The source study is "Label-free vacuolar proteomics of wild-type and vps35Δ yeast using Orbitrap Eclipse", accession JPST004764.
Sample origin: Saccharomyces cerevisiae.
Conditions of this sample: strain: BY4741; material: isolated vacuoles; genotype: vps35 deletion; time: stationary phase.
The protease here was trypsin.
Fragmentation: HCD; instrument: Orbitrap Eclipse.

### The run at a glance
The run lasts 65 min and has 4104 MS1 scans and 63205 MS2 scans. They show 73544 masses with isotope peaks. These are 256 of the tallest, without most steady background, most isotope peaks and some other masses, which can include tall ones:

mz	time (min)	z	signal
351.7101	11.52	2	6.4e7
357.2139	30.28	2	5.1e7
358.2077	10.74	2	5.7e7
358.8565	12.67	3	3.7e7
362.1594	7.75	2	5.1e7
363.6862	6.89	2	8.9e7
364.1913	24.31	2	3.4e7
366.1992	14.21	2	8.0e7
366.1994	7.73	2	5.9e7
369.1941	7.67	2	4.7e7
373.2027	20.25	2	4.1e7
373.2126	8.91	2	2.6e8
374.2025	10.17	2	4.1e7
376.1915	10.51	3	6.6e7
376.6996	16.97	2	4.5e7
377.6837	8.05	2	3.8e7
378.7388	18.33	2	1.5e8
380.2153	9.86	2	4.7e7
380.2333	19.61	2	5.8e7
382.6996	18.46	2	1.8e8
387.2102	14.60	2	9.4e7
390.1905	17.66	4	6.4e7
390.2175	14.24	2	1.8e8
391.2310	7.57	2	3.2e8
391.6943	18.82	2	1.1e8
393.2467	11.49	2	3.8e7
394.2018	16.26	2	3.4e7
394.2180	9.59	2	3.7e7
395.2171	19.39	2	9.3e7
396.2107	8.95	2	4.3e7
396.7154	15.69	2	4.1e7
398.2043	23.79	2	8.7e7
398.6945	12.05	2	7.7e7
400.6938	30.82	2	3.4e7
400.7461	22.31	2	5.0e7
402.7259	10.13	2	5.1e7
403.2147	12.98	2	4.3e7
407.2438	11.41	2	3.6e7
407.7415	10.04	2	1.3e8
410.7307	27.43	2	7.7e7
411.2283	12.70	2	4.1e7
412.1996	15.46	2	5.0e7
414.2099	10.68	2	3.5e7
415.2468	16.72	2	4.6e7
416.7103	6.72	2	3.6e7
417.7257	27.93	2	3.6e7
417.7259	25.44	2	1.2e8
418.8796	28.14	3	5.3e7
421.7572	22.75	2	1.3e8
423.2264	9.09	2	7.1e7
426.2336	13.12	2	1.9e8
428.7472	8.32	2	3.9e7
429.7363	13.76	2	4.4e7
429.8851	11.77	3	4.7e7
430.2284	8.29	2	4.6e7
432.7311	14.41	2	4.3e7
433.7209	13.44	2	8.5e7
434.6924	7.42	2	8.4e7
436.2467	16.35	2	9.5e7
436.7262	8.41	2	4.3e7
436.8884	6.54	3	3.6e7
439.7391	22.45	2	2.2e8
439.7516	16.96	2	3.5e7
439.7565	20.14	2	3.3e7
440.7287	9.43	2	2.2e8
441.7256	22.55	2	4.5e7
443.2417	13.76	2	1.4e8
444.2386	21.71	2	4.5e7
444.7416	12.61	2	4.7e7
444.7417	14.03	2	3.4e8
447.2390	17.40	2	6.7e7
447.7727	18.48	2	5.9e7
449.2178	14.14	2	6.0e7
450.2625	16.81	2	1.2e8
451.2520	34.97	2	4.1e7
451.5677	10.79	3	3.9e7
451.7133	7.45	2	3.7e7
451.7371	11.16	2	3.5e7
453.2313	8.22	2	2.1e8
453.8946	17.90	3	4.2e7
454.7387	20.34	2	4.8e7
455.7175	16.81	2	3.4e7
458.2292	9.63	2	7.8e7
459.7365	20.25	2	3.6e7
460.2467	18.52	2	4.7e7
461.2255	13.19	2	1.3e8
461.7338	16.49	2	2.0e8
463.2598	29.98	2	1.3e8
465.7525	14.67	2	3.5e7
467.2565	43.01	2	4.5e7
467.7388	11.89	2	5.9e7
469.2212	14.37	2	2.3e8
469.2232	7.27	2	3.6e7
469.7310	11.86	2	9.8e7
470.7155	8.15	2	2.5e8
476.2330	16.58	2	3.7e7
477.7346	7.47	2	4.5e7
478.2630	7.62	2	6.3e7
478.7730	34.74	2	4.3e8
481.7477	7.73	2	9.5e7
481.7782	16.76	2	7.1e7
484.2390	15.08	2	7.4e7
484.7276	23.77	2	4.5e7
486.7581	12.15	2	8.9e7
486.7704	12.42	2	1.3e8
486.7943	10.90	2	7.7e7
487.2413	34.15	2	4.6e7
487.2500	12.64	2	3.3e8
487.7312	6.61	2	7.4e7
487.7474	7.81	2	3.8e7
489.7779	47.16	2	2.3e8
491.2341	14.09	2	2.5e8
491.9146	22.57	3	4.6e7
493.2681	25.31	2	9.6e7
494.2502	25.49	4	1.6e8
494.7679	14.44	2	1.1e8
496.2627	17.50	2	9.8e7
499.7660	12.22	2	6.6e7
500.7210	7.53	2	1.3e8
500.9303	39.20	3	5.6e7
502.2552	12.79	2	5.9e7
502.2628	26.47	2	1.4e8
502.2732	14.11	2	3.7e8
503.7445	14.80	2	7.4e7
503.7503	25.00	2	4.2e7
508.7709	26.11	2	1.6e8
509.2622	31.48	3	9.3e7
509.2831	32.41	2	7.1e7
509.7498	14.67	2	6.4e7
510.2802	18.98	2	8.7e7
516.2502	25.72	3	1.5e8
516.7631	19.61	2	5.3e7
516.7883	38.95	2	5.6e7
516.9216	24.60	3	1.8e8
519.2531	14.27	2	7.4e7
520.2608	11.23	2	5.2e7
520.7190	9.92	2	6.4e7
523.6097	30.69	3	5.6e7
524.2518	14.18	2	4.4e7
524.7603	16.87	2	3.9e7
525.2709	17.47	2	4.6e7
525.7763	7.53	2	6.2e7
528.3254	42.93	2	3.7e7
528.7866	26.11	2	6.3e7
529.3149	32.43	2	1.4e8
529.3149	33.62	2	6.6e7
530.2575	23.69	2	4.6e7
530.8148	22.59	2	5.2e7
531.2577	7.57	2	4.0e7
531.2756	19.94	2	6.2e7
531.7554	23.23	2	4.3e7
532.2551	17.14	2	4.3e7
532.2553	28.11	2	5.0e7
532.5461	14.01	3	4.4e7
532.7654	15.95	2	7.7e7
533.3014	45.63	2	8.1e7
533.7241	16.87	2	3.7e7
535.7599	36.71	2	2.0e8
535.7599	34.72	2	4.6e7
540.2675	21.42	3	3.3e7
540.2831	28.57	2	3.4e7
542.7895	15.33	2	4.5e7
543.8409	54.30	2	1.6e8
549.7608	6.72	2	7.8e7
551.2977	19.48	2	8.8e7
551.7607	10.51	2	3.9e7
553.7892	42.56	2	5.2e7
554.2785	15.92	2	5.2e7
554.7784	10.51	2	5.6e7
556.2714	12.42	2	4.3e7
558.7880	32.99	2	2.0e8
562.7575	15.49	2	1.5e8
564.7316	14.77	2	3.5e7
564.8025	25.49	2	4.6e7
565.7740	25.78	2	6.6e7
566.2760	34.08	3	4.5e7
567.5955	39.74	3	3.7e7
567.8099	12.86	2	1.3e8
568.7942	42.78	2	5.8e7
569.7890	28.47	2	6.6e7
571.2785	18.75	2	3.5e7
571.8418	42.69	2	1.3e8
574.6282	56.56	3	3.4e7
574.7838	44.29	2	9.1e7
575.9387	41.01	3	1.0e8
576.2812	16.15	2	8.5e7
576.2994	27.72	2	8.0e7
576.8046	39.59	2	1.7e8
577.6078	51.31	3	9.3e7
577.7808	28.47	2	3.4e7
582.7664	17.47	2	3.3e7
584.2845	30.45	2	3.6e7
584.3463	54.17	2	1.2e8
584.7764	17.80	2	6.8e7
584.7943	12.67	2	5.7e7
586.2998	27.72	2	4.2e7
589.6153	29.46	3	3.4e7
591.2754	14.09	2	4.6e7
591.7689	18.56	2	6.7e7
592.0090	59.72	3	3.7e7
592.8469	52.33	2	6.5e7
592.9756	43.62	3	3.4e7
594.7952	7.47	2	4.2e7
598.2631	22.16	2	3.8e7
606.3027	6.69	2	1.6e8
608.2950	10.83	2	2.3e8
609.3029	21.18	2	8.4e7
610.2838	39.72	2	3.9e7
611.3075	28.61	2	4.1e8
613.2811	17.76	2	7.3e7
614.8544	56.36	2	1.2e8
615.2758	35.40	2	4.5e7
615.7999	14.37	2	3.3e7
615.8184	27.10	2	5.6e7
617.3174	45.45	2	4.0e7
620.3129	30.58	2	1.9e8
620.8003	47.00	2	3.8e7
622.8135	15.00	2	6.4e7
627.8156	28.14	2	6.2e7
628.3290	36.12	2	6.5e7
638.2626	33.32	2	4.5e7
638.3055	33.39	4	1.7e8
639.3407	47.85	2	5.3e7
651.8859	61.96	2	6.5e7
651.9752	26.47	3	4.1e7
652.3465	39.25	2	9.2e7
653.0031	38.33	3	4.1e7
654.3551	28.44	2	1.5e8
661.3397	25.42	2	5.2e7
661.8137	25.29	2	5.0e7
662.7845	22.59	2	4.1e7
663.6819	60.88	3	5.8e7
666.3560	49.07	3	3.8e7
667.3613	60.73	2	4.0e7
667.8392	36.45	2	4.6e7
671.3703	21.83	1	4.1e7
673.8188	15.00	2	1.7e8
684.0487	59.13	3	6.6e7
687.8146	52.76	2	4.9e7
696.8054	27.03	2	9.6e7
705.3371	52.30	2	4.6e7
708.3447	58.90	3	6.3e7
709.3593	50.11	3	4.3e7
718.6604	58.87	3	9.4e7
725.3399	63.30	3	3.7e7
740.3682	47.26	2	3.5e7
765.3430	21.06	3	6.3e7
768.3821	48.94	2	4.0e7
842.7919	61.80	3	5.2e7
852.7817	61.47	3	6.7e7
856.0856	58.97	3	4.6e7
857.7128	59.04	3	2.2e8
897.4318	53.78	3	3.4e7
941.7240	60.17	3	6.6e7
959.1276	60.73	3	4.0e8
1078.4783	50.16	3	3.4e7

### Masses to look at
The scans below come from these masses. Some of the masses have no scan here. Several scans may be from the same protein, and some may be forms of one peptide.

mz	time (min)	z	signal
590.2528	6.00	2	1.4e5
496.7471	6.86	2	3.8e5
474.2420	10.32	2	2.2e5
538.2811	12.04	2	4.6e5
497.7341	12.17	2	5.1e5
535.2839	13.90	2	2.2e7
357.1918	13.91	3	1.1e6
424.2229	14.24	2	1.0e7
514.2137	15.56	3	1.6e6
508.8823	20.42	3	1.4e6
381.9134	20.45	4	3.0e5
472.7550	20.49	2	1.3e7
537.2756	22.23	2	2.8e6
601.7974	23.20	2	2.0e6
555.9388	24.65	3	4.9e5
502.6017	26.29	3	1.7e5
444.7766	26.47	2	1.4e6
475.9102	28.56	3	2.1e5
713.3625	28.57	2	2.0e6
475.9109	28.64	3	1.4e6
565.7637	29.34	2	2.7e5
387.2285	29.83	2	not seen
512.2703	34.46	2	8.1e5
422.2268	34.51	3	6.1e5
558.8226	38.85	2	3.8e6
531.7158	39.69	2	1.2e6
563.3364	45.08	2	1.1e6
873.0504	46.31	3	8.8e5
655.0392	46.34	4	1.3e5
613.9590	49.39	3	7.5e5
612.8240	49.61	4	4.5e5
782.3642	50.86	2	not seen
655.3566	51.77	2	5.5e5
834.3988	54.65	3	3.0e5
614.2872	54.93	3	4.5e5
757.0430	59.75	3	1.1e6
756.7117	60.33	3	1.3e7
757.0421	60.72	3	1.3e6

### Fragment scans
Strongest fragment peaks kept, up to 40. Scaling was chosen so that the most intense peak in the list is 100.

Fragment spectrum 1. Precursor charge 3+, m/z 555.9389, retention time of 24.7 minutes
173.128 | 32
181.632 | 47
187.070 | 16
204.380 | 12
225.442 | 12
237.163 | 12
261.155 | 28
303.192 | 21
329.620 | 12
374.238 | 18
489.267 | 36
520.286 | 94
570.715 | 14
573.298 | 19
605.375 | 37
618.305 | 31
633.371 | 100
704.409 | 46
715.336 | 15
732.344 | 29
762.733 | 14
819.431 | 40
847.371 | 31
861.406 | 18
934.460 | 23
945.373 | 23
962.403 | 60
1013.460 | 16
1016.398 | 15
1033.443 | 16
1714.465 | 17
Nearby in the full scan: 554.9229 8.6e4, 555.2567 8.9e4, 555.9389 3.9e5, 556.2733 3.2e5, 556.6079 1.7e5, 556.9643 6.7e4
Assignments:
ion	m/z
y2 +NK	261.155
y3 +L	374.238
y4 +D	489.267
y5 +E	618.305
y6 +N	732.344
y7 +D	847.371
y8 +D	962.403
y9 +A	1033.443
b4	520.286
b5 +I	633.371
b6 +A	704.409
b7 +D	819.431
b8 +D	934.460
y8-NH3	945.373
y9-NH3	1016.398
a5	605.375
internal AD	187.070
Rank 1: YRVTIADDNEDLNK
Estimated confidence: confident

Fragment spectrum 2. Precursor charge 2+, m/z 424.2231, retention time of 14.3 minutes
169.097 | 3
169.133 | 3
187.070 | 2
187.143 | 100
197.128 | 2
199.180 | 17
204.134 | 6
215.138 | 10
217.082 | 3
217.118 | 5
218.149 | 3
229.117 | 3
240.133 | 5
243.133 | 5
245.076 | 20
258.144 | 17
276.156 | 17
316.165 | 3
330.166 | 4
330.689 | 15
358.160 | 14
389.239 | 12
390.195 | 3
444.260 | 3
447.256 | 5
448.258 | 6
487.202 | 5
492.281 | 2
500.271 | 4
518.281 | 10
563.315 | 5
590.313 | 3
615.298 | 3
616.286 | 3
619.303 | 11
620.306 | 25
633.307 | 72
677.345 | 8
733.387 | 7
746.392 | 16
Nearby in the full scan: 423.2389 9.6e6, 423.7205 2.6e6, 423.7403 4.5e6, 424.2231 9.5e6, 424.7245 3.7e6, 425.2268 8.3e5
Assignments:
ion	m/z
y2 +EK	276.156
y3 +I	389.239
y4 +E	518.281
y5 +D	633.307
y6 +L	746.392
b2 +TL	215.138
b3 +D	330.166
y2-H2O	258.144
y4-H2O	500.271
y5-H2O	615.298
y5-NH3	616.286
b2-H2O	197.128
a2	187.143
internal DE-CO	217.082
internal LD	229.117
internal EI	243.133
internal DE	245.076
internal LDE	358.160
internal DEIE	487.202
Rank 1: TLDEIEK
Estimated confidence: fairly confident
Lower-ranked matches: TIDELEK (doubtful)
These differ only by I and L, which have the same mass.

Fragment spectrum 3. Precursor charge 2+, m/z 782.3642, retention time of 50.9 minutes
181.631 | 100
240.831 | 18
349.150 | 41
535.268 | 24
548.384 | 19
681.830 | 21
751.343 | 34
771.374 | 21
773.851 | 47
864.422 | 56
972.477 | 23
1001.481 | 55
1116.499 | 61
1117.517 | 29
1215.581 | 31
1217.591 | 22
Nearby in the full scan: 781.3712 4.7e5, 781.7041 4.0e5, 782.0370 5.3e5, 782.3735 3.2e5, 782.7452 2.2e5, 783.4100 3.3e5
Assignments:
ion	m/z
y4	535.268
y6 +SE	751.343
y7 +L	864.422
y8 +H	1001.481
y9 +D	1116.499
y10 +V	1215.581
y11++ +F	681.830
b3 +NSF	349.150
parent-NH3++	773.851
Rank 1: NSFVDHLSEWSSR
Estimated confidence: confident

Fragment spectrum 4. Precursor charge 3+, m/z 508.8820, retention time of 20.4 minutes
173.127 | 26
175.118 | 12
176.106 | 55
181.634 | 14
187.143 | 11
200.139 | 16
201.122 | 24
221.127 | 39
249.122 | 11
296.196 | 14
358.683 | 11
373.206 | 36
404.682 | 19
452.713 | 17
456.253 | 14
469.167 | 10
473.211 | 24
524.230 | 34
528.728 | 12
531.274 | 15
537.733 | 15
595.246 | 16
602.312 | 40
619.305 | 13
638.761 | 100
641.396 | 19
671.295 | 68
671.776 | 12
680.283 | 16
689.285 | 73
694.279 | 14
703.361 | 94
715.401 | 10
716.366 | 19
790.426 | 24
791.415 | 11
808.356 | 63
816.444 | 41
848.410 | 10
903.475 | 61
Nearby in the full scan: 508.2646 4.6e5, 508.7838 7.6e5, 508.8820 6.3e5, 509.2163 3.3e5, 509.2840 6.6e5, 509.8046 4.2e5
Assignments:
ion	m/z
y1 +R	175.118
y4 +SMM	524.230
y5 +F	671.295
y6 +H	808.356
y6++	404.682
y7++ +H	473.211
y8++ +E	537.733
y9++ +D	595.246
y10++ +S	638.761
y11++ +T	689.285
b2 +FT	249.122
y8-H2O++	528.728
y11-H2O++	680.283
a2	221.127
internal SDEH	469.167
Rank 1: FTSDEHHFSMMR
Estimated confidence: confident
Probably mixed in: ISITASAPEK, charge 2, m/z 508.78; its peaks: b2 201.122, y3 373.206, y5 531.274, y6 602.312, y7 703.361, y8 816.444, y9 903.475

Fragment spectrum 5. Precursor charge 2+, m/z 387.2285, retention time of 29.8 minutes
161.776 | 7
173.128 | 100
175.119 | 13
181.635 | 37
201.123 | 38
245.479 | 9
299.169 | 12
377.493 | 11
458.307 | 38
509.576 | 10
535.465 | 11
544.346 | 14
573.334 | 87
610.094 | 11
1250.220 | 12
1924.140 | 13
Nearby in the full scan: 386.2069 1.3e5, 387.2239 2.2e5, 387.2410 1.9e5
Assignments:
ion	m/z
y1 +R	175.119
y4 +GLI	458.307
y5 +D	573.334
b2 +SL	201.123
a2	173.128
Rank 1: SLDGLIR
Estimated confidence: fairly confident

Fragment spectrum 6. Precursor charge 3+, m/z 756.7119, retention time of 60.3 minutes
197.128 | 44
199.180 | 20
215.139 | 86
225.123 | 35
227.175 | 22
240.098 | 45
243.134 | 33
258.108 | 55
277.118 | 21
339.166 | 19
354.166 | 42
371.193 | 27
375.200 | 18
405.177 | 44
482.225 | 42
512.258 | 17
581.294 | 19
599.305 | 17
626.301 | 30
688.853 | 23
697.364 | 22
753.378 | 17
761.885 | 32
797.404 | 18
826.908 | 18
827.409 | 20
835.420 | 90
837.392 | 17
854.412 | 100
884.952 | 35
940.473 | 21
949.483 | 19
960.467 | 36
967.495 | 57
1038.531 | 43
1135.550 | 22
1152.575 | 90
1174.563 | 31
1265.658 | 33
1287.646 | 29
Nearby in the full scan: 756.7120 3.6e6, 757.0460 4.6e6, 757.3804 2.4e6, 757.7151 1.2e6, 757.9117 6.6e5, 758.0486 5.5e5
Assignments:
ion	m/z
y3 +NNK	375.200
y4 +H	512.258
y5 +N	626.301
y7 +VE	854.412
y8 +I	967.495
y9 +A	1038.531
y10 +N	1152.575
y11 +I	1265.658
y12++ +Q	697.364
y13++ +E	761.885
y14++ +F	835.420
y15++ +V	884.952
b2 +EL	243.134
b5 +EQV	599.305
y7-NH3	837.392
y8-H2O	949.483
y10-NH3	1135.550
y12-NH3++	688.853
y13-NH3++	753.378
y14-NH3++	826.908
y16-NH3++	940.473
b2-H2O	225.123
b3-H2O	354.166
b4-H2O	482.225
b5-H2O	581.294
a2	215.139
internal EQ-H2O	240.098
internal EQ	258.108
internal FE	277.118
internal LEQ	371.193
internal FEQ	405.177
y14-NH3++ isotope	827.409
Rank 1: ELEQVFEQINAIVENHNNK
Estimated confidence: confident

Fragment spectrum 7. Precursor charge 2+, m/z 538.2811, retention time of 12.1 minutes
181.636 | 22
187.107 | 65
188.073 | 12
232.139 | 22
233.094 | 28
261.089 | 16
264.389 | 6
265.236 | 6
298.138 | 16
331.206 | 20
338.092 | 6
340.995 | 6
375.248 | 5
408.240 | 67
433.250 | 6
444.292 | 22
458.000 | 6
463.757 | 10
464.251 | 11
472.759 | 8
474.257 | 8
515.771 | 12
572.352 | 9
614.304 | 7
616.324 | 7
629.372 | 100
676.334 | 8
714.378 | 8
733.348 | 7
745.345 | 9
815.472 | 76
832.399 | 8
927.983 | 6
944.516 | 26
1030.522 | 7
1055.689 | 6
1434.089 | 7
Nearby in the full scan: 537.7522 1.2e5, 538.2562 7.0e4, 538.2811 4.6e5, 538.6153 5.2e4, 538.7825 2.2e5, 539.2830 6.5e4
Assignments:
ion	m/z
y2 +GR	232.139
y3 +V	331.206
y4 +I	444.292
y5 +Q	572.352
y6 +G	629.372
y7 +K(cm)	815.472
y7++	408.240
y8 +E	944.516
y8++	472.759
b2 +ME	261.089
b6	745.345
y8-H2O++	463.757
y8-NH3++	464.251
a2	233.094
Rank 1: MEK(cm)GQIVGR
Estimated confidence: leaning

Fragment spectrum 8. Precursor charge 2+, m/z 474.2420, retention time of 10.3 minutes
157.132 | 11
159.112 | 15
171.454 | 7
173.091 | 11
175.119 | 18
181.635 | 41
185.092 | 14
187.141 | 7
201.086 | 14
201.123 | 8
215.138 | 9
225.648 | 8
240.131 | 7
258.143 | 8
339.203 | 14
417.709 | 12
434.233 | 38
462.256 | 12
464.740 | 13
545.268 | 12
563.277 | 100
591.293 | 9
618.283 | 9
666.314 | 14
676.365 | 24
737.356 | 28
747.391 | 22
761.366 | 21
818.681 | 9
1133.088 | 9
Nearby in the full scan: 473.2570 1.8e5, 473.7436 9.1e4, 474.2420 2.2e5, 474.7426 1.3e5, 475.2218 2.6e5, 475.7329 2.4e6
Assignments:
ion	m/z
y1 +R	175.119
y4 +AST	434.233
y5 +E	563.277
y6 +I	676.365
y7 +A	747.391
b2 +EA	201.086
y5-H2O	545.268
a2	173.091
Rank 1: EAAIEASTR
Estimated confidence: confident

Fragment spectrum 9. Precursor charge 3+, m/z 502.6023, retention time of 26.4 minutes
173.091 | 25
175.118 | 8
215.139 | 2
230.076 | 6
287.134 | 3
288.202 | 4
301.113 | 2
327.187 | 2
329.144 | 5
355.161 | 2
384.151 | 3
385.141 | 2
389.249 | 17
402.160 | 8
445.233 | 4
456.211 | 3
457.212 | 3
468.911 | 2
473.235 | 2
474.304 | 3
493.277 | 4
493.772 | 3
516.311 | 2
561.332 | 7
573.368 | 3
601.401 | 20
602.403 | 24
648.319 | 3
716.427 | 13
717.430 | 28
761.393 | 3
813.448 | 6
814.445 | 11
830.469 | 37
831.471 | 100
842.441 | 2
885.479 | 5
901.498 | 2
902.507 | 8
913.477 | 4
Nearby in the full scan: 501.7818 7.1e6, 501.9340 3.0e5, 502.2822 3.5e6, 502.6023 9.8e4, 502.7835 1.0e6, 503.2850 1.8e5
Assignments:
ion	m/z
y1 +R	175.118
y2 +L	288.202
y4 +DL	516.311
y5++ +H	327.187
y11+++	445.233
y12+++ +A	468.911
Rank 1: VAHDVLESHDLLR as its M+2 isotope
Estimated confidence: tentative

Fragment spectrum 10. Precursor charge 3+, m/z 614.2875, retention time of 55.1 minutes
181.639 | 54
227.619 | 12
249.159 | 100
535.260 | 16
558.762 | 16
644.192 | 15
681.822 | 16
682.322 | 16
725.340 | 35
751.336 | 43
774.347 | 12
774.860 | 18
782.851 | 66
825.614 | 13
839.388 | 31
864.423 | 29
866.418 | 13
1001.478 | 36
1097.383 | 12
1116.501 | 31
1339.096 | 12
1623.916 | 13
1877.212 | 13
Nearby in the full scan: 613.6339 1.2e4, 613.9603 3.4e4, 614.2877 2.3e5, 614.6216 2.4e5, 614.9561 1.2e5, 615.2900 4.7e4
Against scan 3, this peptide measures about 277.13 Da heavier. The peaks in common include scan 3's y4, y6, y7, y8, y9 and y11++.
Assignments:
ion	m/z
y4	535.260
y6 +SE	751.336
y7 +L	864.423
y8 +H	1001.478
y9 +D	1116.501
y9++	558.762
y11++ +FV	681.822
y13++ +N(deam)S	782.851
y14++ +L	839.388
b6	725.340
y13-NH3++	774.347
a2	249.159
y11++ isotope	682.322
Rank 1: YLN(deam)SFVDHLSEWSSR
Estimated confidence: fairly confident

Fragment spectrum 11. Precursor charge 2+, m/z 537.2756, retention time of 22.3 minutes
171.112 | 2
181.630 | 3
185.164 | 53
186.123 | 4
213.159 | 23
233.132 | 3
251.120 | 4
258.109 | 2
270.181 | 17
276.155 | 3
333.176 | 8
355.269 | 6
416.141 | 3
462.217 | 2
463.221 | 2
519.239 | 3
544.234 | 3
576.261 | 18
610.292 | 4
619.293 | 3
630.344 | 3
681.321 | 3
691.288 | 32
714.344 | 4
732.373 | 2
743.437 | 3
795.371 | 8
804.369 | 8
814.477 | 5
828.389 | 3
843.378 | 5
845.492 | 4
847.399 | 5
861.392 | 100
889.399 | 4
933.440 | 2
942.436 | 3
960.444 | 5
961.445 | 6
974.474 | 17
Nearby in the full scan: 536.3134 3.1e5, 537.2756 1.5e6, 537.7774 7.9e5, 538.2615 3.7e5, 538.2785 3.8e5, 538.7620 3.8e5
Assignments:
ion	m/z
y2 +KE	276.155
y3 +G	333.176
y4 +E	462.217
y5 +G	519.239
y6 +G	576.261
y7 +D	691.288
y8 +I	804.369
y9 +G	861.392
y10 +L	974.474
b2 +VL	213.159
b3 +G	270.181
y5-H2O++	251.120
y9-H2O	843.378
a2	185.164
internal LG	171.112
internal GK	186.123
Rank 1: VLGIDGGEGKE
Estimated confidence: confident

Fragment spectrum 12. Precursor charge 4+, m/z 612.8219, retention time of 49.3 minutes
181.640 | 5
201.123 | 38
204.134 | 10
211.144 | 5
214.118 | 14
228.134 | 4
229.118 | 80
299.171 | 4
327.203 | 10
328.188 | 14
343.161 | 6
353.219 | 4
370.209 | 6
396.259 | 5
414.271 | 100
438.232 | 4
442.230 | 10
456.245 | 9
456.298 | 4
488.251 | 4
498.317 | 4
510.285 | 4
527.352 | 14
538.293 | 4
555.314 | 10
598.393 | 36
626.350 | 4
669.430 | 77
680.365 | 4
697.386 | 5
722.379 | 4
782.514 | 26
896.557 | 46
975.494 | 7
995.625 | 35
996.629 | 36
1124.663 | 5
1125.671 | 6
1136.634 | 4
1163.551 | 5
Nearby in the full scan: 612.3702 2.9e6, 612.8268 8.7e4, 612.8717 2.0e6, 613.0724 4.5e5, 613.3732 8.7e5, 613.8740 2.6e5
Assignments: no assignments
Rank 1: not identified

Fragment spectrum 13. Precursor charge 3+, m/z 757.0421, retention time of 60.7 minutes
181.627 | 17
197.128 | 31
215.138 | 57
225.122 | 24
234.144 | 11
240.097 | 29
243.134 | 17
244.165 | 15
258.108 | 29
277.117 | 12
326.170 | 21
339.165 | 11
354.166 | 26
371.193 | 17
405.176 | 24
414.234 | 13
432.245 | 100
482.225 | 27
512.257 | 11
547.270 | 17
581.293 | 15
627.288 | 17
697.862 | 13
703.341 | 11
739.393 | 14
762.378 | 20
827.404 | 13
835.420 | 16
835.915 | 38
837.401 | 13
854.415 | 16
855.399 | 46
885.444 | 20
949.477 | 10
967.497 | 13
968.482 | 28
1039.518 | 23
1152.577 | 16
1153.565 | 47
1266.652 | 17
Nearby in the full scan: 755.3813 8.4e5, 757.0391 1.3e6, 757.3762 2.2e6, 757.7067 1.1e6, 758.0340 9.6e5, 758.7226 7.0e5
Against scan 6, this peptide measures about 0.99 Da heavier. Shared peaks include scan 6's b2 and y4. Shifted by that mass: scan 6's y5 to 627.288, y7 to 855.399, y8 to 968.482, y9 to 1039.518, y10 to 1153.565.
Assignments:
ion	m/z
y4	512.257
y5 +N(deam)	627.288
y7 +VE	855.399
y8 +I	968.482
y9 +A	1039.518
y10 +N	1153.565
y11 +I	1266.652
y12++ +Q	697.862
y13++ +E	762.378
y14++ +F	835.915
y15++ +V	885.444
y16++ +Q	949.477
b2 +EL	243.134
y14-NH3++	827.404
b2-H2O	225.122
b3-H2O	354.166
b4-H2O	482.225
b5-H2O	581.293
a2	215.138
internal EQ-H2O	240.097
internal EQ	258.108
internal FE	277.117
internal LEQ	371.193
internal FEQ	405.176
Rank 1: ELEQVFEQINAIVEN(deam)HNNK
Estimated confidence: fairly confident

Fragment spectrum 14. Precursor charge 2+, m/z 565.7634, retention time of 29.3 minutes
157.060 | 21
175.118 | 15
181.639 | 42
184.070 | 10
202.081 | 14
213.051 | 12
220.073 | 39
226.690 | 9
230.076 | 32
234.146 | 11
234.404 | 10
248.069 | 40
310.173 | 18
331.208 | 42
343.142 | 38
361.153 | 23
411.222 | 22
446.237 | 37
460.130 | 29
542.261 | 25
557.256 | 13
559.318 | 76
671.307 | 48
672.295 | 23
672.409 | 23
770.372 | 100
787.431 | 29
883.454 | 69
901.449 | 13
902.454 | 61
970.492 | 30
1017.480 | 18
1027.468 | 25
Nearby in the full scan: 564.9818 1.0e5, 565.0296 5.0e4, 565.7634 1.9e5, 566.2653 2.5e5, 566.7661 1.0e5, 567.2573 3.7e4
Assignments:
ion	m/z
y2 +YK	310.173
y3 +T	411.222
y4 +M	542.261
y5 +E	671.307
y6 +V	770.372
y7 +I	883.454
y8 +S	970.492
b2 +C(cam)S	248.069
b3 +I	361.153
b3-H2O	343.142
a2	220.073
parent-NH3++	557.256
Rank 1: C(cam)SIVEMTYK
Estimated confidence: confident

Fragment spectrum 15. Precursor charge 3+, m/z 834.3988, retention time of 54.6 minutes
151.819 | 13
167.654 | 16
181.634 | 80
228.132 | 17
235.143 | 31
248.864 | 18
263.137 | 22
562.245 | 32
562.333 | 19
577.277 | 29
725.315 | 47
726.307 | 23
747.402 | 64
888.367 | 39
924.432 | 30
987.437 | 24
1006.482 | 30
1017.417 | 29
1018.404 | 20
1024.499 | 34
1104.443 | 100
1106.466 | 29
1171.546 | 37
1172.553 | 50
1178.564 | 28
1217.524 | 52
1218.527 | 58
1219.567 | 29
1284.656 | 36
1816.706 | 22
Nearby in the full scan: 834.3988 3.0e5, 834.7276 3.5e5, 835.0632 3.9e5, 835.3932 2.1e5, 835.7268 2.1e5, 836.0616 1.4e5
Assignments:
ion	m/z
y5	562.245
y6 +Y	725.315
y7 +Y	888.367
y8 +E	1017.417
y9 +S	1104.443
y10 +L	1217.524
b9	1024.499
b10 +F	1171.546
b11 +I	1284.656
b9-H2O	1006.482
b10-H2O++	577.277
b10 isotope	1172.553
y10 isotope	1218.527
Rank 1: KENSITYSTFILSEYYNDADK
Estimated confidence: fairly confident

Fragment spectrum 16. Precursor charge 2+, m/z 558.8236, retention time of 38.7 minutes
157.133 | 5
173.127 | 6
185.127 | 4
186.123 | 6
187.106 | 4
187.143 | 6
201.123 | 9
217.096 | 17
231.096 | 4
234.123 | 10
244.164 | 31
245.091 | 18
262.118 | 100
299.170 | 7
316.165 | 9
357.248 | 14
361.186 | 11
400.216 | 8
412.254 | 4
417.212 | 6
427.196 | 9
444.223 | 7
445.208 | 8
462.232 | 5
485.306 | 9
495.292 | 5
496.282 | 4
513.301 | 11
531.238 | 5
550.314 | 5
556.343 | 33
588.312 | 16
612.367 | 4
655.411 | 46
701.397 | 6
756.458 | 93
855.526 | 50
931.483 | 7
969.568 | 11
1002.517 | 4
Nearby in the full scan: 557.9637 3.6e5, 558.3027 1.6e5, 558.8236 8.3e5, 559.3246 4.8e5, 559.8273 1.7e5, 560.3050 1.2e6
Assignments:
ion	m/z
y2 +PK	244.164
y3 +L	357.248
y4 +Q	485.306
y5 +A	556.343
y6 +V	655.411
y7 +T	756.458
y8 +V	855.526
y9 +N	969.568
b2 +FN	262.118
b3 +V	361.186
b4 +T	462.232
b2-NH3	245.091
b4-H2O	444.223
b4-NH3	445.208
a2	234.123
parent-NH3++	550.314
internal VT-CO	173.127
internal VT	201.123
internal VAQ	299.170
internal TVAQ	400.216
internal VAQL	412.254
Rank 1: FNVTVAQLPK
Estimated confidence: confident

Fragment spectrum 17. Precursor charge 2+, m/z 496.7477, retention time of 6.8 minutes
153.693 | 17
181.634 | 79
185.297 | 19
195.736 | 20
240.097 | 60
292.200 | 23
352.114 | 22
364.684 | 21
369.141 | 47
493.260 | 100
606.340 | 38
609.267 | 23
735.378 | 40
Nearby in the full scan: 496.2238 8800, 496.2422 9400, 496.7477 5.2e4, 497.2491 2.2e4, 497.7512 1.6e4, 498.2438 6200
Assignments:
ion	m/z
y5	493.260
y6 +L	606.340
y7 +E	735.378
b2-H2O	240.097
b3-H2O	369.141
Rank 1: EQELSTASK
Estimated confidence: fairly confident

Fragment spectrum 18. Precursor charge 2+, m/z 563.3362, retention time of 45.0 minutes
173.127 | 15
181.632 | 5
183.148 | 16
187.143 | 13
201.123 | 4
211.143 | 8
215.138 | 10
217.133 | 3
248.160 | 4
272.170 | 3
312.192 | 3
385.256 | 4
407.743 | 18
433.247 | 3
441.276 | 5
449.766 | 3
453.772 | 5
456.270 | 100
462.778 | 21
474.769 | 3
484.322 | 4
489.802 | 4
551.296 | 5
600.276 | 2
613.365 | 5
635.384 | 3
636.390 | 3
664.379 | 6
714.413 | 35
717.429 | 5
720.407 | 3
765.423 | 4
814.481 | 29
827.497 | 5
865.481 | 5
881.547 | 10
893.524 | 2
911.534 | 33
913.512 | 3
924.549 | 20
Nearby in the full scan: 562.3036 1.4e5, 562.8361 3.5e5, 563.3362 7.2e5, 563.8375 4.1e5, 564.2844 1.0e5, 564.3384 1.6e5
Assignments:
ion	m/z
y2 +TK	248.160
y6	717.429
y7 +P	814.481
y7++	407.743
y8 +P	911.534
y8++	456.270
b2 +IT	215.138
b3 +P	312.192
b7	765.423
y8-H2O	893.524
a2	187.143
internal PPGWI	551.296
internal PPGWII	664.379
Rank 1: ITPPGWIITK
Estimated confidence: confident

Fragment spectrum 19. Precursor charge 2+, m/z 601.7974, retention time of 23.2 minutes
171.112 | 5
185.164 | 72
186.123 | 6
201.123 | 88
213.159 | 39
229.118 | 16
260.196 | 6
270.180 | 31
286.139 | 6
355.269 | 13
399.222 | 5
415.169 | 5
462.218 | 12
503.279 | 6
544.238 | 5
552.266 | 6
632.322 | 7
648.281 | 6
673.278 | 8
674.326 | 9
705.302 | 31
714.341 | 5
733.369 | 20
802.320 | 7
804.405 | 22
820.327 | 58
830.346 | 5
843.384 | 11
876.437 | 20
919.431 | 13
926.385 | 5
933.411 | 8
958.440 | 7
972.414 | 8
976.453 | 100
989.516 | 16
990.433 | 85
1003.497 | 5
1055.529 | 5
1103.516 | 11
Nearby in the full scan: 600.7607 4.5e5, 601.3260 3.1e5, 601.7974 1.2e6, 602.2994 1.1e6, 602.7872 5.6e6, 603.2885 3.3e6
Against scan 11, this peptide measures about 129.04 Da heavier. The peaks in common include that scan's b2 and b3. Moved by the same mass: scan 11's y3 to 462.218 (y4 here), y5 to 648.281 (y6 here), y6 to 705.302 (y7 here), y7 to 820.327 (y8 here), y8 to 933.411 (y9 here).
Assignments:
ion	m/z
y4	462.218
y6 +GE	648.281
y7 +G	705.302
y8 +D	820.327
y9 +I	933.411
y10 +G	990.433
y11 +L	1103.516
y11++	552.266
b2 +VL	213.159
b3 +G	270.180
b11	1055.529
y8-H2O	802.320
y10-H2O	972.414
a2	185.164
internal LG	171.112
internal GK	186.123
internal ID-CO	201.123
internal ID	229.118
internal GID	286.139
internal LGID	399.222
Rank 1: VLGIDGGEGKEE
Estimated confidence: confident

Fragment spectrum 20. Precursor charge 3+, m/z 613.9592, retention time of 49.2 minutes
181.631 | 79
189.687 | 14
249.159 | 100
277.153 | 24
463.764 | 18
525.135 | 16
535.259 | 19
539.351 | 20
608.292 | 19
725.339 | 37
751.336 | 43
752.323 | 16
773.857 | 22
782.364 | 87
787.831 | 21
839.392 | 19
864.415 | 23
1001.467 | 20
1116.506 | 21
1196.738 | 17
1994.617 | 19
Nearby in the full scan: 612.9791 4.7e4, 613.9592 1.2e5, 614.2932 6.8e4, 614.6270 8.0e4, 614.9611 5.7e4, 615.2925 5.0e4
Against scan 10, this peptide measures about 0.98 Da lighter. The peaks in common include scan 10's y4, y6, y7, y8 and y9. Shifted by that mass, divided by the ion's charge: scan 10's y13++ to 782.364.
Assignments:
ion	m/z
y4	535.259
y6 +SE	751.336
y7 +L	864.415
y8 +H	1001.467
y9 +D	1116.506
y10++ +V	608.292
y12++ +SF	725.339
y13++ +N	782.364
b2 +YL	277.153
b7	839.392
y13-NH3++	773.857
a2	249.159
Rank 1: YLNSFVDHLSEWSSR
Estimated confidence: confident

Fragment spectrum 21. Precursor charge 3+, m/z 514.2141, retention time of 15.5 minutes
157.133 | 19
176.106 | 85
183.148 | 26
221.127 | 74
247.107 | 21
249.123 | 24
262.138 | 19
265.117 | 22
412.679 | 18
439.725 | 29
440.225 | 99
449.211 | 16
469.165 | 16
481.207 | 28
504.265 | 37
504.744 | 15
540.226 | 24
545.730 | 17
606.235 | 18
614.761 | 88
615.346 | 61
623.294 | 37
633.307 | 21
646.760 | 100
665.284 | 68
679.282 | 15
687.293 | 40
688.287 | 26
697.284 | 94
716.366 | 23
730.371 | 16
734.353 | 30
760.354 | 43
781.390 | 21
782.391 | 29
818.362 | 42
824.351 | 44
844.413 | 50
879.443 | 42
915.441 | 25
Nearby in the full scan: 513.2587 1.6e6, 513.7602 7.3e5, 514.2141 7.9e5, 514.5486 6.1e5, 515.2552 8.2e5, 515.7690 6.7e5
Compared with scan 4, this peptide measures about 16.00 Da heavier. Shared peaks include that scan's b2. Shifted by that mass, divided by the ion's charge: scan 4's y4 to 540.226, y5 to 687.293, y6 to 824.351, y6++ to 412.679, y7++ to 481.207.
Assignments:
ion	m/z
y4	540.226
y5 +F	687.293
y6 +H	824.351
y6++	412.679
y7++ +H	481.207
y8++ +E	545.730
y10++ +SD	646.760
y11++ +T	697.284
b2 +FT	249.123
y5-CH4SO	623.294
y6-CH4SO	760.354
y7-CH4SO++	449.211
y10-CH4SO++	614.761
y11-CH4SO++	665.284
a2	221.127
internal SDEH	469.165
Rank 1: FTSDEHHFSM(ox)MR
Estimated confidence: tentative
Lower-ranked matches: FTSDEHHFSMM(ox)R (tentative)
Positional isomers that this scan does not fully resolve.

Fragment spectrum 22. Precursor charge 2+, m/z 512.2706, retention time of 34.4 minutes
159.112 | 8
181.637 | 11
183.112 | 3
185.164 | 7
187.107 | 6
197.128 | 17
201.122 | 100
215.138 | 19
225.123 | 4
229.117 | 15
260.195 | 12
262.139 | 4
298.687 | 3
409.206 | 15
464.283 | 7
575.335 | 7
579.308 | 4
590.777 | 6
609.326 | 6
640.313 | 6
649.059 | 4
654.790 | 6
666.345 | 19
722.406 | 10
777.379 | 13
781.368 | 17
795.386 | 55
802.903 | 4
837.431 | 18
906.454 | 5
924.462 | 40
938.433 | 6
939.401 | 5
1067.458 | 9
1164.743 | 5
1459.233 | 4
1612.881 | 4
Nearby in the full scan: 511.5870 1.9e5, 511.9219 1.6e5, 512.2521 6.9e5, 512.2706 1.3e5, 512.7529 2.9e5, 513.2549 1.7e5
Assignments:
ion	m/z
y2 +LK	260.195
y5 +ESV	575.335
y6 +F	722.406
y7 +D	837.431
y8 +S	924.462
b2 +VS	187.107
y4-NH3++	215.138
y8-H2O	906.454
a2	159.112
Rank 1: VSDFESVLK
Estimated confidence: confident
Probably mixed in: DIESDGFIK, charge 2, m/z 512.25; its peaks: b2 229.117, y4 464.283, y5 579.308, y6 666.345, y7 795.386

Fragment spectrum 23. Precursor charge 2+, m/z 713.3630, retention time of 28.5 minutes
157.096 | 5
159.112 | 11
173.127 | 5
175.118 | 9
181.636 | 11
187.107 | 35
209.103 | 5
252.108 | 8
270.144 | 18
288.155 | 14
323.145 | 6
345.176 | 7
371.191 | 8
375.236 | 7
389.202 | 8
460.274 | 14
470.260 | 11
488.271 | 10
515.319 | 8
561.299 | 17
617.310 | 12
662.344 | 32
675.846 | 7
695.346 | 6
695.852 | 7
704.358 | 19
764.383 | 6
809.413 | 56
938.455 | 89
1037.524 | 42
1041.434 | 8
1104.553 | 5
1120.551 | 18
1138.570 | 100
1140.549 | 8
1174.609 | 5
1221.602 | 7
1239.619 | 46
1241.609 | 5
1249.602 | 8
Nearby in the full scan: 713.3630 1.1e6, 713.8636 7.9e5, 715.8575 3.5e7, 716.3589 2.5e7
Assignments:
ion	m/z
y5	515.319
y11	1174.609
b2 +NH	252.108
b3 +A	323.145
y2-NH3	187.107
y3-NH3	288.155
parent-H2O++	704.358
Rank 1: NHALLSC(cam)DPLTGK
Estimated confidence: fairly confident

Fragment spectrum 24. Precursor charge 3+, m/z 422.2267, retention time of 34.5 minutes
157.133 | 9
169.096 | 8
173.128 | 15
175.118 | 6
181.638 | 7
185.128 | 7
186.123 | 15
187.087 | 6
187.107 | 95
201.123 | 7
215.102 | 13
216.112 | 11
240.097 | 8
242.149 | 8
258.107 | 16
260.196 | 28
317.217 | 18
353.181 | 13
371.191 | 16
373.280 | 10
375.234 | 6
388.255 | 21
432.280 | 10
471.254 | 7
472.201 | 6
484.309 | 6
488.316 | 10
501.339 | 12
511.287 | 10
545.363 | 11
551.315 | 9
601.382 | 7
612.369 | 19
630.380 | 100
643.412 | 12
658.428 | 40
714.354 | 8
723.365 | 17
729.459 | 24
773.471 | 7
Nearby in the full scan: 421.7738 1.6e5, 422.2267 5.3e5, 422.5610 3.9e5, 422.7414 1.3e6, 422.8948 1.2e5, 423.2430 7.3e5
Assignments:
ion	m/z
y2 +IK	260.196
y3 +G	317.217
y4 +A	388.255
y5 +Y	551.315
y7 +GD	723.365
y9++ +K(cam)I	511.287
b6	714.354
y7-H2O++	353.181
a2	216.112
internal AGI	242.149
internal K(cam)IGD	471.254
Rank 1: GWK(cam)IGDYAGIK
Estimated confidence: leaning

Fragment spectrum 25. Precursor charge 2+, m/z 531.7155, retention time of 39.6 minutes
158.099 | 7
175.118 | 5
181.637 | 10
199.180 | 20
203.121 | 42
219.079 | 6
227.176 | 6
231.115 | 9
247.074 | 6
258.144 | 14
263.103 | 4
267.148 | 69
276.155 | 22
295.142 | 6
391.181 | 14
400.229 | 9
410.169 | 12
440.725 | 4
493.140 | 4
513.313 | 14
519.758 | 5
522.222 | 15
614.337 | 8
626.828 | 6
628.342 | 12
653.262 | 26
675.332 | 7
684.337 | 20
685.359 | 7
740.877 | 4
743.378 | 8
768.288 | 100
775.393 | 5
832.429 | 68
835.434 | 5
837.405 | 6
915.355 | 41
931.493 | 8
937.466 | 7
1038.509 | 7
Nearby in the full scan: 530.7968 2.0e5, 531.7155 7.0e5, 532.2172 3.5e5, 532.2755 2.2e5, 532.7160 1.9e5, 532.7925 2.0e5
Assignments:
ion	m/z
y2 +EK	276.155
y3 +D	391.181
y4 +M	522.222
y5 +M	653.262
y6 +D	768.288
y7 +F	915.355
b2 +FF	295.142
b3 +D	410.169
y2-H2O	258.144
a2	267.148
internal DM-CO	219.079
internal DM	247.074
internal FD	263.103
internal DMMD	493.140
Rank 1: FFDMMDEK
Estimated confidence: confident

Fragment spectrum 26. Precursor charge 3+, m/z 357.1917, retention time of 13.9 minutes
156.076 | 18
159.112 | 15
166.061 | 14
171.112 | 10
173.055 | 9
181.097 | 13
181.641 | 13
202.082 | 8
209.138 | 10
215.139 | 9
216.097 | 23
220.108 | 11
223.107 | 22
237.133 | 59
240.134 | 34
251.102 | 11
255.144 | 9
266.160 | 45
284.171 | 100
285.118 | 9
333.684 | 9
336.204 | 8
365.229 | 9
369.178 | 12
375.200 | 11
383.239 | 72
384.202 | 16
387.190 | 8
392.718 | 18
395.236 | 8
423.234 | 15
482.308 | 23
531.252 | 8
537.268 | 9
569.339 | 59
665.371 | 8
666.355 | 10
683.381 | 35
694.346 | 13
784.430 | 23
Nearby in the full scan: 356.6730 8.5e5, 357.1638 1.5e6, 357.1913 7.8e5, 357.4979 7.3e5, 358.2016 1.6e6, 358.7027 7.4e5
Assignments:
ion	m/z
y2 +HK	284.171
y3 +V	383.239
y4 +V	482.308
y5 +S	569.339
y6 +N	683.381
y7 +T	784.430
y7++	392.718
b2 +DG	173.055
b4 +LT	387.190
y2-H2O	266.160
y3-H2O	365.229
y6-H2O	665.371
y6-NH3	666.355
y6-NH3++	333.684
y7-NH3++	384.202
b4-H2O	369.178
internal GL	171.112
internal NS	202.082
internal VH-CO	209.138
internal LT	215.139
internal TN	216.097
internal VH	237.133
internal VVH	336.204
internal SVVH	423.234
Rank 1: DGLTNSVVHK
Estimated confidence: confident

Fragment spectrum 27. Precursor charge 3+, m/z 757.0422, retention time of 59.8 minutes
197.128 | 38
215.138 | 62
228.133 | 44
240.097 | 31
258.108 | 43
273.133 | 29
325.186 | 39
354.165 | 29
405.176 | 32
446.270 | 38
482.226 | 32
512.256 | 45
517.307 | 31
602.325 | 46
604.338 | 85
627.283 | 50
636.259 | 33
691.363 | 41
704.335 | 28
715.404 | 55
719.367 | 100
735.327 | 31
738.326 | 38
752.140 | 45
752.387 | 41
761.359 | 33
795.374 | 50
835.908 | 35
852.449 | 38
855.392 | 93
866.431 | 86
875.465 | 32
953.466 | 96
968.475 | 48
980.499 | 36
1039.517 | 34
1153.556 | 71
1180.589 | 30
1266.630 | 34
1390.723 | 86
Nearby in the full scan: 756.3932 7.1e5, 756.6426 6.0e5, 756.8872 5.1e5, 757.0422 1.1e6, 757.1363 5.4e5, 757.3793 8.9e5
The same precursor as scan 13. Shared peaks include scan 13's y4, y5, y7, y8, y9, y10, y11 and y14++.
Assignments:
ion	m/z
y4	512.256
y5 +N(deam)	627.283
y7 +VE	855.392
y8 +I	968.475
y9 +A	1039.517
y10 +N	1153.556
y11 +I	1266.630
y14++ +FEQ	835.908
b3-H2O	354.165
b4-H2O	482.226
a2	215.138
internal FEQ	405.176
Rank 1: ELEQVFEQINAIVEN(deam)HNNK
Estimated confidence: leaning
Lower-ranked matches: ELEQVFEQINAIVENHNN(deam)K (doubtful)
Positional isomers that this scan does not fully resolve.

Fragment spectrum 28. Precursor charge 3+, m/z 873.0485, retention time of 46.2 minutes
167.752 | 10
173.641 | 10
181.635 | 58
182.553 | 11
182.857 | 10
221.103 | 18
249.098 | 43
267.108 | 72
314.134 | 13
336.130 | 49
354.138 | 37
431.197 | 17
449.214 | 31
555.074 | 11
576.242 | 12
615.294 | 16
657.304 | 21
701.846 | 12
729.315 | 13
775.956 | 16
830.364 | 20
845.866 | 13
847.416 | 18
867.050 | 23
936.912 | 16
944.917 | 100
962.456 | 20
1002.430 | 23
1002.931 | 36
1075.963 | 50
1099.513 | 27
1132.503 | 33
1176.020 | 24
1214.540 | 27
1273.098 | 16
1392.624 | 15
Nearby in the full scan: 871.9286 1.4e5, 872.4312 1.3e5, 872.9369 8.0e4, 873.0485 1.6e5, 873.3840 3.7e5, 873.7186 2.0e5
Assignments:
ion	m/z
y6	847.416
y7 +D	962.456
y8 +H	1099.513
y9 +D	1214.540
y10++ +V	657.304
y13++ +DFD	845.866
y15++ +PT	944.917
y16++ +D	1002.430
y17++ +F	1075.963
y18++ +L	1132.503
y19++ +S	1176.020
b2 +EH	267.108
b3 +S	354.138
b6 +LFD	729.315
b2-H2O	249.098
b3-H2O	336.130
b4-H2O	449.214
parent-H2O+++	867.050
internal DPT	314.134
y16++ isotope	1002.931
Rank 1: EHSLFDPTDFDVDHDC(cam)HVIYR
Estimated confidence: confident

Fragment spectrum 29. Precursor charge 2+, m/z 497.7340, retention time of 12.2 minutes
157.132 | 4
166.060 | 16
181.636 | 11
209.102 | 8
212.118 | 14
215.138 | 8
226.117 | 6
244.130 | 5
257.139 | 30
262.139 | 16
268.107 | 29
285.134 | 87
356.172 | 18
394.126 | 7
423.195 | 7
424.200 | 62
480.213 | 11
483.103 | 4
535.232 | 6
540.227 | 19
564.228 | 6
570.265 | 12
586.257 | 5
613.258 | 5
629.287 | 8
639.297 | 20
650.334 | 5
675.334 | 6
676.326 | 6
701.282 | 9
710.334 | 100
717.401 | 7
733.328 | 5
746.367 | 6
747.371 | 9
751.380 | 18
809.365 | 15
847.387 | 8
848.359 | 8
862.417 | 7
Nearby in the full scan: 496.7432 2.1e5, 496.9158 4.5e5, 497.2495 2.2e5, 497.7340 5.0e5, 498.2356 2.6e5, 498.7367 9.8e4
Assignments:
ion	m/z
y2 +DK	262.139
y4 +DY	540.227
y5 +V	639.297
y6 +A	710.334
y7 +H	847.387
y7++	424.200
b2 +FH	285.134
b3 +A	356.172
b5 +VD	570.265
b6 +Y	733.328
b7 +D	848.359
y2-H2O	244.130
a2	257.139
internal HA	209.102
internal DYD	394.126
internal HAVD	423.195
Rank 1: FHAVDYDK
Estimated confidence: confident

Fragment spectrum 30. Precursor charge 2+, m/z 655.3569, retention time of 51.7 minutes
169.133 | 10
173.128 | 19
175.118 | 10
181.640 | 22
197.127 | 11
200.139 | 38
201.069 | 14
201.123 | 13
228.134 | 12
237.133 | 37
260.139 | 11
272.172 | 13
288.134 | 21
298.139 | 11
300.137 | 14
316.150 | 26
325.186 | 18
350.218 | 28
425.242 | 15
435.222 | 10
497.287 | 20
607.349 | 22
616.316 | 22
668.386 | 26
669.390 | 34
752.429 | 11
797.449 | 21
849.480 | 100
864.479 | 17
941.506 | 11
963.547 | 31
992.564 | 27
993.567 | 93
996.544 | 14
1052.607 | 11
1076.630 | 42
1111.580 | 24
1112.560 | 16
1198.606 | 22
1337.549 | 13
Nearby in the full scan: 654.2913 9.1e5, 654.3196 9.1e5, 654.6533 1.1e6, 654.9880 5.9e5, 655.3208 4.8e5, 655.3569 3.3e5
Assignments:
ion	m/z
y1 +R	175.118
y2 +P	272.172
y5 +PWL	668.386
y8 +PVQ	992.564
b2-H2O	201.069
b3-H2O	300.137
Rank 1: MSVPVQPWLPR
Estimated confidence: fairly confident
Probably mixed in: ISDFPTIYSLR, charge 2, m/z 656.35; its peaks: b2 201.123, b3 316.150, y6 752.429, y7 849.480, y9 1111.580, y10 1198.606

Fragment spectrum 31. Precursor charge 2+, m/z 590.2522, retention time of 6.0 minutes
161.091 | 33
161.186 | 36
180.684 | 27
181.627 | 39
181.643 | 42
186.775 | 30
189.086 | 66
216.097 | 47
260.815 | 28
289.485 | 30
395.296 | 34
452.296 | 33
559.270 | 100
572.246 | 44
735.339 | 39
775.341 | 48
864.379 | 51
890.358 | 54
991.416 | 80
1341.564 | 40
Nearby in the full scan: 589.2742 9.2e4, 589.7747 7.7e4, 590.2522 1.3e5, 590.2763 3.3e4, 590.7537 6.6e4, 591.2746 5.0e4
Assignments:
ion	m/z
y5	559.270
y7 +TD	775.341
y8 +D	890.358
y9 +T	991.416
b2 +TS	189.086
a2	161.091
Rank 1: TSTDTDPDEAK
Estimated confidence: fairly confident

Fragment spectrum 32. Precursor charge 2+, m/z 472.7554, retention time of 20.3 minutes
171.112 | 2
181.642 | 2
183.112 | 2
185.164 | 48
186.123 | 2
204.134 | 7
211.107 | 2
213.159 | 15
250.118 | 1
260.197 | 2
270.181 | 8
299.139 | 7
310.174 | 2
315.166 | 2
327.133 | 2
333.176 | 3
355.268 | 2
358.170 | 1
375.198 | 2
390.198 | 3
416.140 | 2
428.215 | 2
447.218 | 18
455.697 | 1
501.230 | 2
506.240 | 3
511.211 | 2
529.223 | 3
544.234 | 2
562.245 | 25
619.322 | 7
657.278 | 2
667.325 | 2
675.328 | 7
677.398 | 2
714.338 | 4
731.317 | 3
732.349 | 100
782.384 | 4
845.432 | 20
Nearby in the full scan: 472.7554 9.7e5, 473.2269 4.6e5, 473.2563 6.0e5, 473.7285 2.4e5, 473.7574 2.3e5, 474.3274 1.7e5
Compared with scan 11, this peptide measures about 129.04 Da lighter. Shared peaks include scan 11's b2 and b3. Shifted by that mass: scan 11's y3 to 204.134 (y2 here), y4 to 333.176 (y3 here), y5 to 390.198 (y4 here), y6 to 447.218 (y5 here), y7 to 562.245 (y6 here).
Assignments:
ion	m/z
y2 +GK	204.134
y3 +E	333.176
y4 +G	390.198
y5 +G	447.218
y6 +D	562.245
y7 +I	675.328
y8 +G	732.349
y9 +L	845.432
b2 +VL	213.159
b3 +G	270.181
y2-H2O	186.123
y3-H2O	315.166
y6-H2O	544.234
y8-H2O	714.338
y8-NH3++	358.170
a2	185.164
internal LG	171.112
Rank 1: VLGIDGGEGK
Estimated confidence: confident
Probably mixed in: YYLMNNK, charge 2, m/z 473.23; its peaks: b2 327.133, y3 375.198, y4 506.240, y5 619.322, y6 782.384

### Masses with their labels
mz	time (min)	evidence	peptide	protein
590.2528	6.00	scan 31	TSTDTDPDEAK	PKC1
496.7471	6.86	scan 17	EQELSTASK	FAR10
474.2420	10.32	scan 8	EAAIEASTR	ADH1 (or a close relative)
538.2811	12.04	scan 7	MEK(cm)GQIVGR (uncertain)	ADH1, if the peptide is right
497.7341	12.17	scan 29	FHAVDYDK	SEC20
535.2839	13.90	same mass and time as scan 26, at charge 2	DGLTNSVVHK	YKL100C
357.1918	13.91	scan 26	DGLTNSVVHK	YKL100C
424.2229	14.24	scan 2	TLDEIEK	YKL100C (or a close relative)
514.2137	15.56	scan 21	FTSDEHHFSM(ox)MR (site uncertain)	CHO1
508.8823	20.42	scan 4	FTSDEHHFSMMR	CHO1
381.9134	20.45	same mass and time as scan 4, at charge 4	FTSDEHHFSMMR	CHO1
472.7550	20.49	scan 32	VLGIDGGEGK	ADH1
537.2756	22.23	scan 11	VLGIDGGEGKE	ADH1
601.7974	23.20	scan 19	VLGIDGGEGKEE	ADH1
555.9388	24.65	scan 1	YRVTIADDNEDLNK	YKL100C
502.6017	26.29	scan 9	VAHDVLESHDLLR as its M+2 isotope (only a guess)	ASG7, if the peptide is right
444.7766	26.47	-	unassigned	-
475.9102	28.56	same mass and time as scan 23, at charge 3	NHALLSC(cam)DPLTGK	FAR10
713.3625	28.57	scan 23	NHALLSC(cam)DPLTGK	FAR10
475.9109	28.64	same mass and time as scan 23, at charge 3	NHALLSC(cam)DPLTGK	FAR10
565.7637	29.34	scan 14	C(cam)SIVEMTYK	SEC20
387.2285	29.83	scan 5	SLDGLIR	RBD2
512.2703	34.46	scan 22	VSDFESVLK	SEC20
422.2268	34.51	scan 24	GWK(cam)IGDYAGIK (uncertain)	ADH1 (or a close relative), if the peptide is right
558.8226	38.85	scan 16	FNVTVAQLPK	CHO1
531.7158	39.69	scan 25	FFDMMDEK	YKL100C
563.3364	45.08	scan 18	ITPPGWIITK	RBD2
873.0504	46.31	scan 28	EHSLFDPTDFDVDHDC(cam)HVIYR	YKL100C
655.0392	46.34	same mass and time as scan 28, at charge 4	EHSLFDPTDFDVDHDC(cam)HVIYR	YKL100C
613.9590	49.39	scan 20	YLNSFVDHLSEWSSR	YKL100C
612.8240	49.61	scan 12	unassigned	-
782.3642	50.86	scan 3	NSFVDHLSEWSSR	YKL100C
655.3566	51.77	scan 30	MSVPVQPWLPR	ASG7
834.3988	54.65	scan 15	KENSITYSTFILSEYYNDADK	YKL100C
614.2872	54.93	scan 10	YLN(deam)SFVDHLSEWSSR	YKL100C
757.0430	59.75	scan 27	ELEQVFEQINAIVEN(deam)HNNK (site uncertain)	YKL100C
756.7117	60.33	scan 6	ELEQVFEQINAIVENHNNK	YKL100C
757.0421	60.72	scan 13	ELEQVFEQINAIVEN(deam)HNNK	YKL100C

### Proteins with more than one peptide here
- Scans 1, 2, 3, 6, 10, 13, 15, 20, 25, 26, 27 and 28: 9 peptides of Probable intramembrane protease YKL100C (YKL100C, P34248). These scans cover residues 4-18, 35-53, 114-134, 149-156, 233-246, 258-267, 269-275 and 524-544 of its 587 residues. 1 of the peptides could also come from a close relative.
- Scans 4, 16 and 21: 2 peptides of CDP-diacylglycerol--serine O-phosphatidyltransferase (CHO1, P08456). These scans cover residues 67-78 and 192-201 of its 276 residues.
- Scans 5 and 18: 2 peptides of Rhomboid-type serine protease 2 (RBD2, Q12270). These scans cover residues 199-208 and 212-218 of its 262 residues.
- Scans 8, 11, 19 and 32: 4 peptides of Alcohol dehydrogenase 1 (ADH1, P00330). These scans cover residues 198-209 and 250-258 of its 348 residues. 1 of the peptides could also come from a close relative. Scans 7 and 24 may belong here too.
- Scans 14, 22 and 29: 3 peptides of Protein transport protein SEC20 (SEC20, P28791). These scans cover residues 70-87 and 170-177 of its 383 residues.
- Scans 17 and 23: 2 peptides of Factor arrest protein 10 (FAR10, Q06001). These scans cover residues 145-157 and 415-423 of its 478 residues.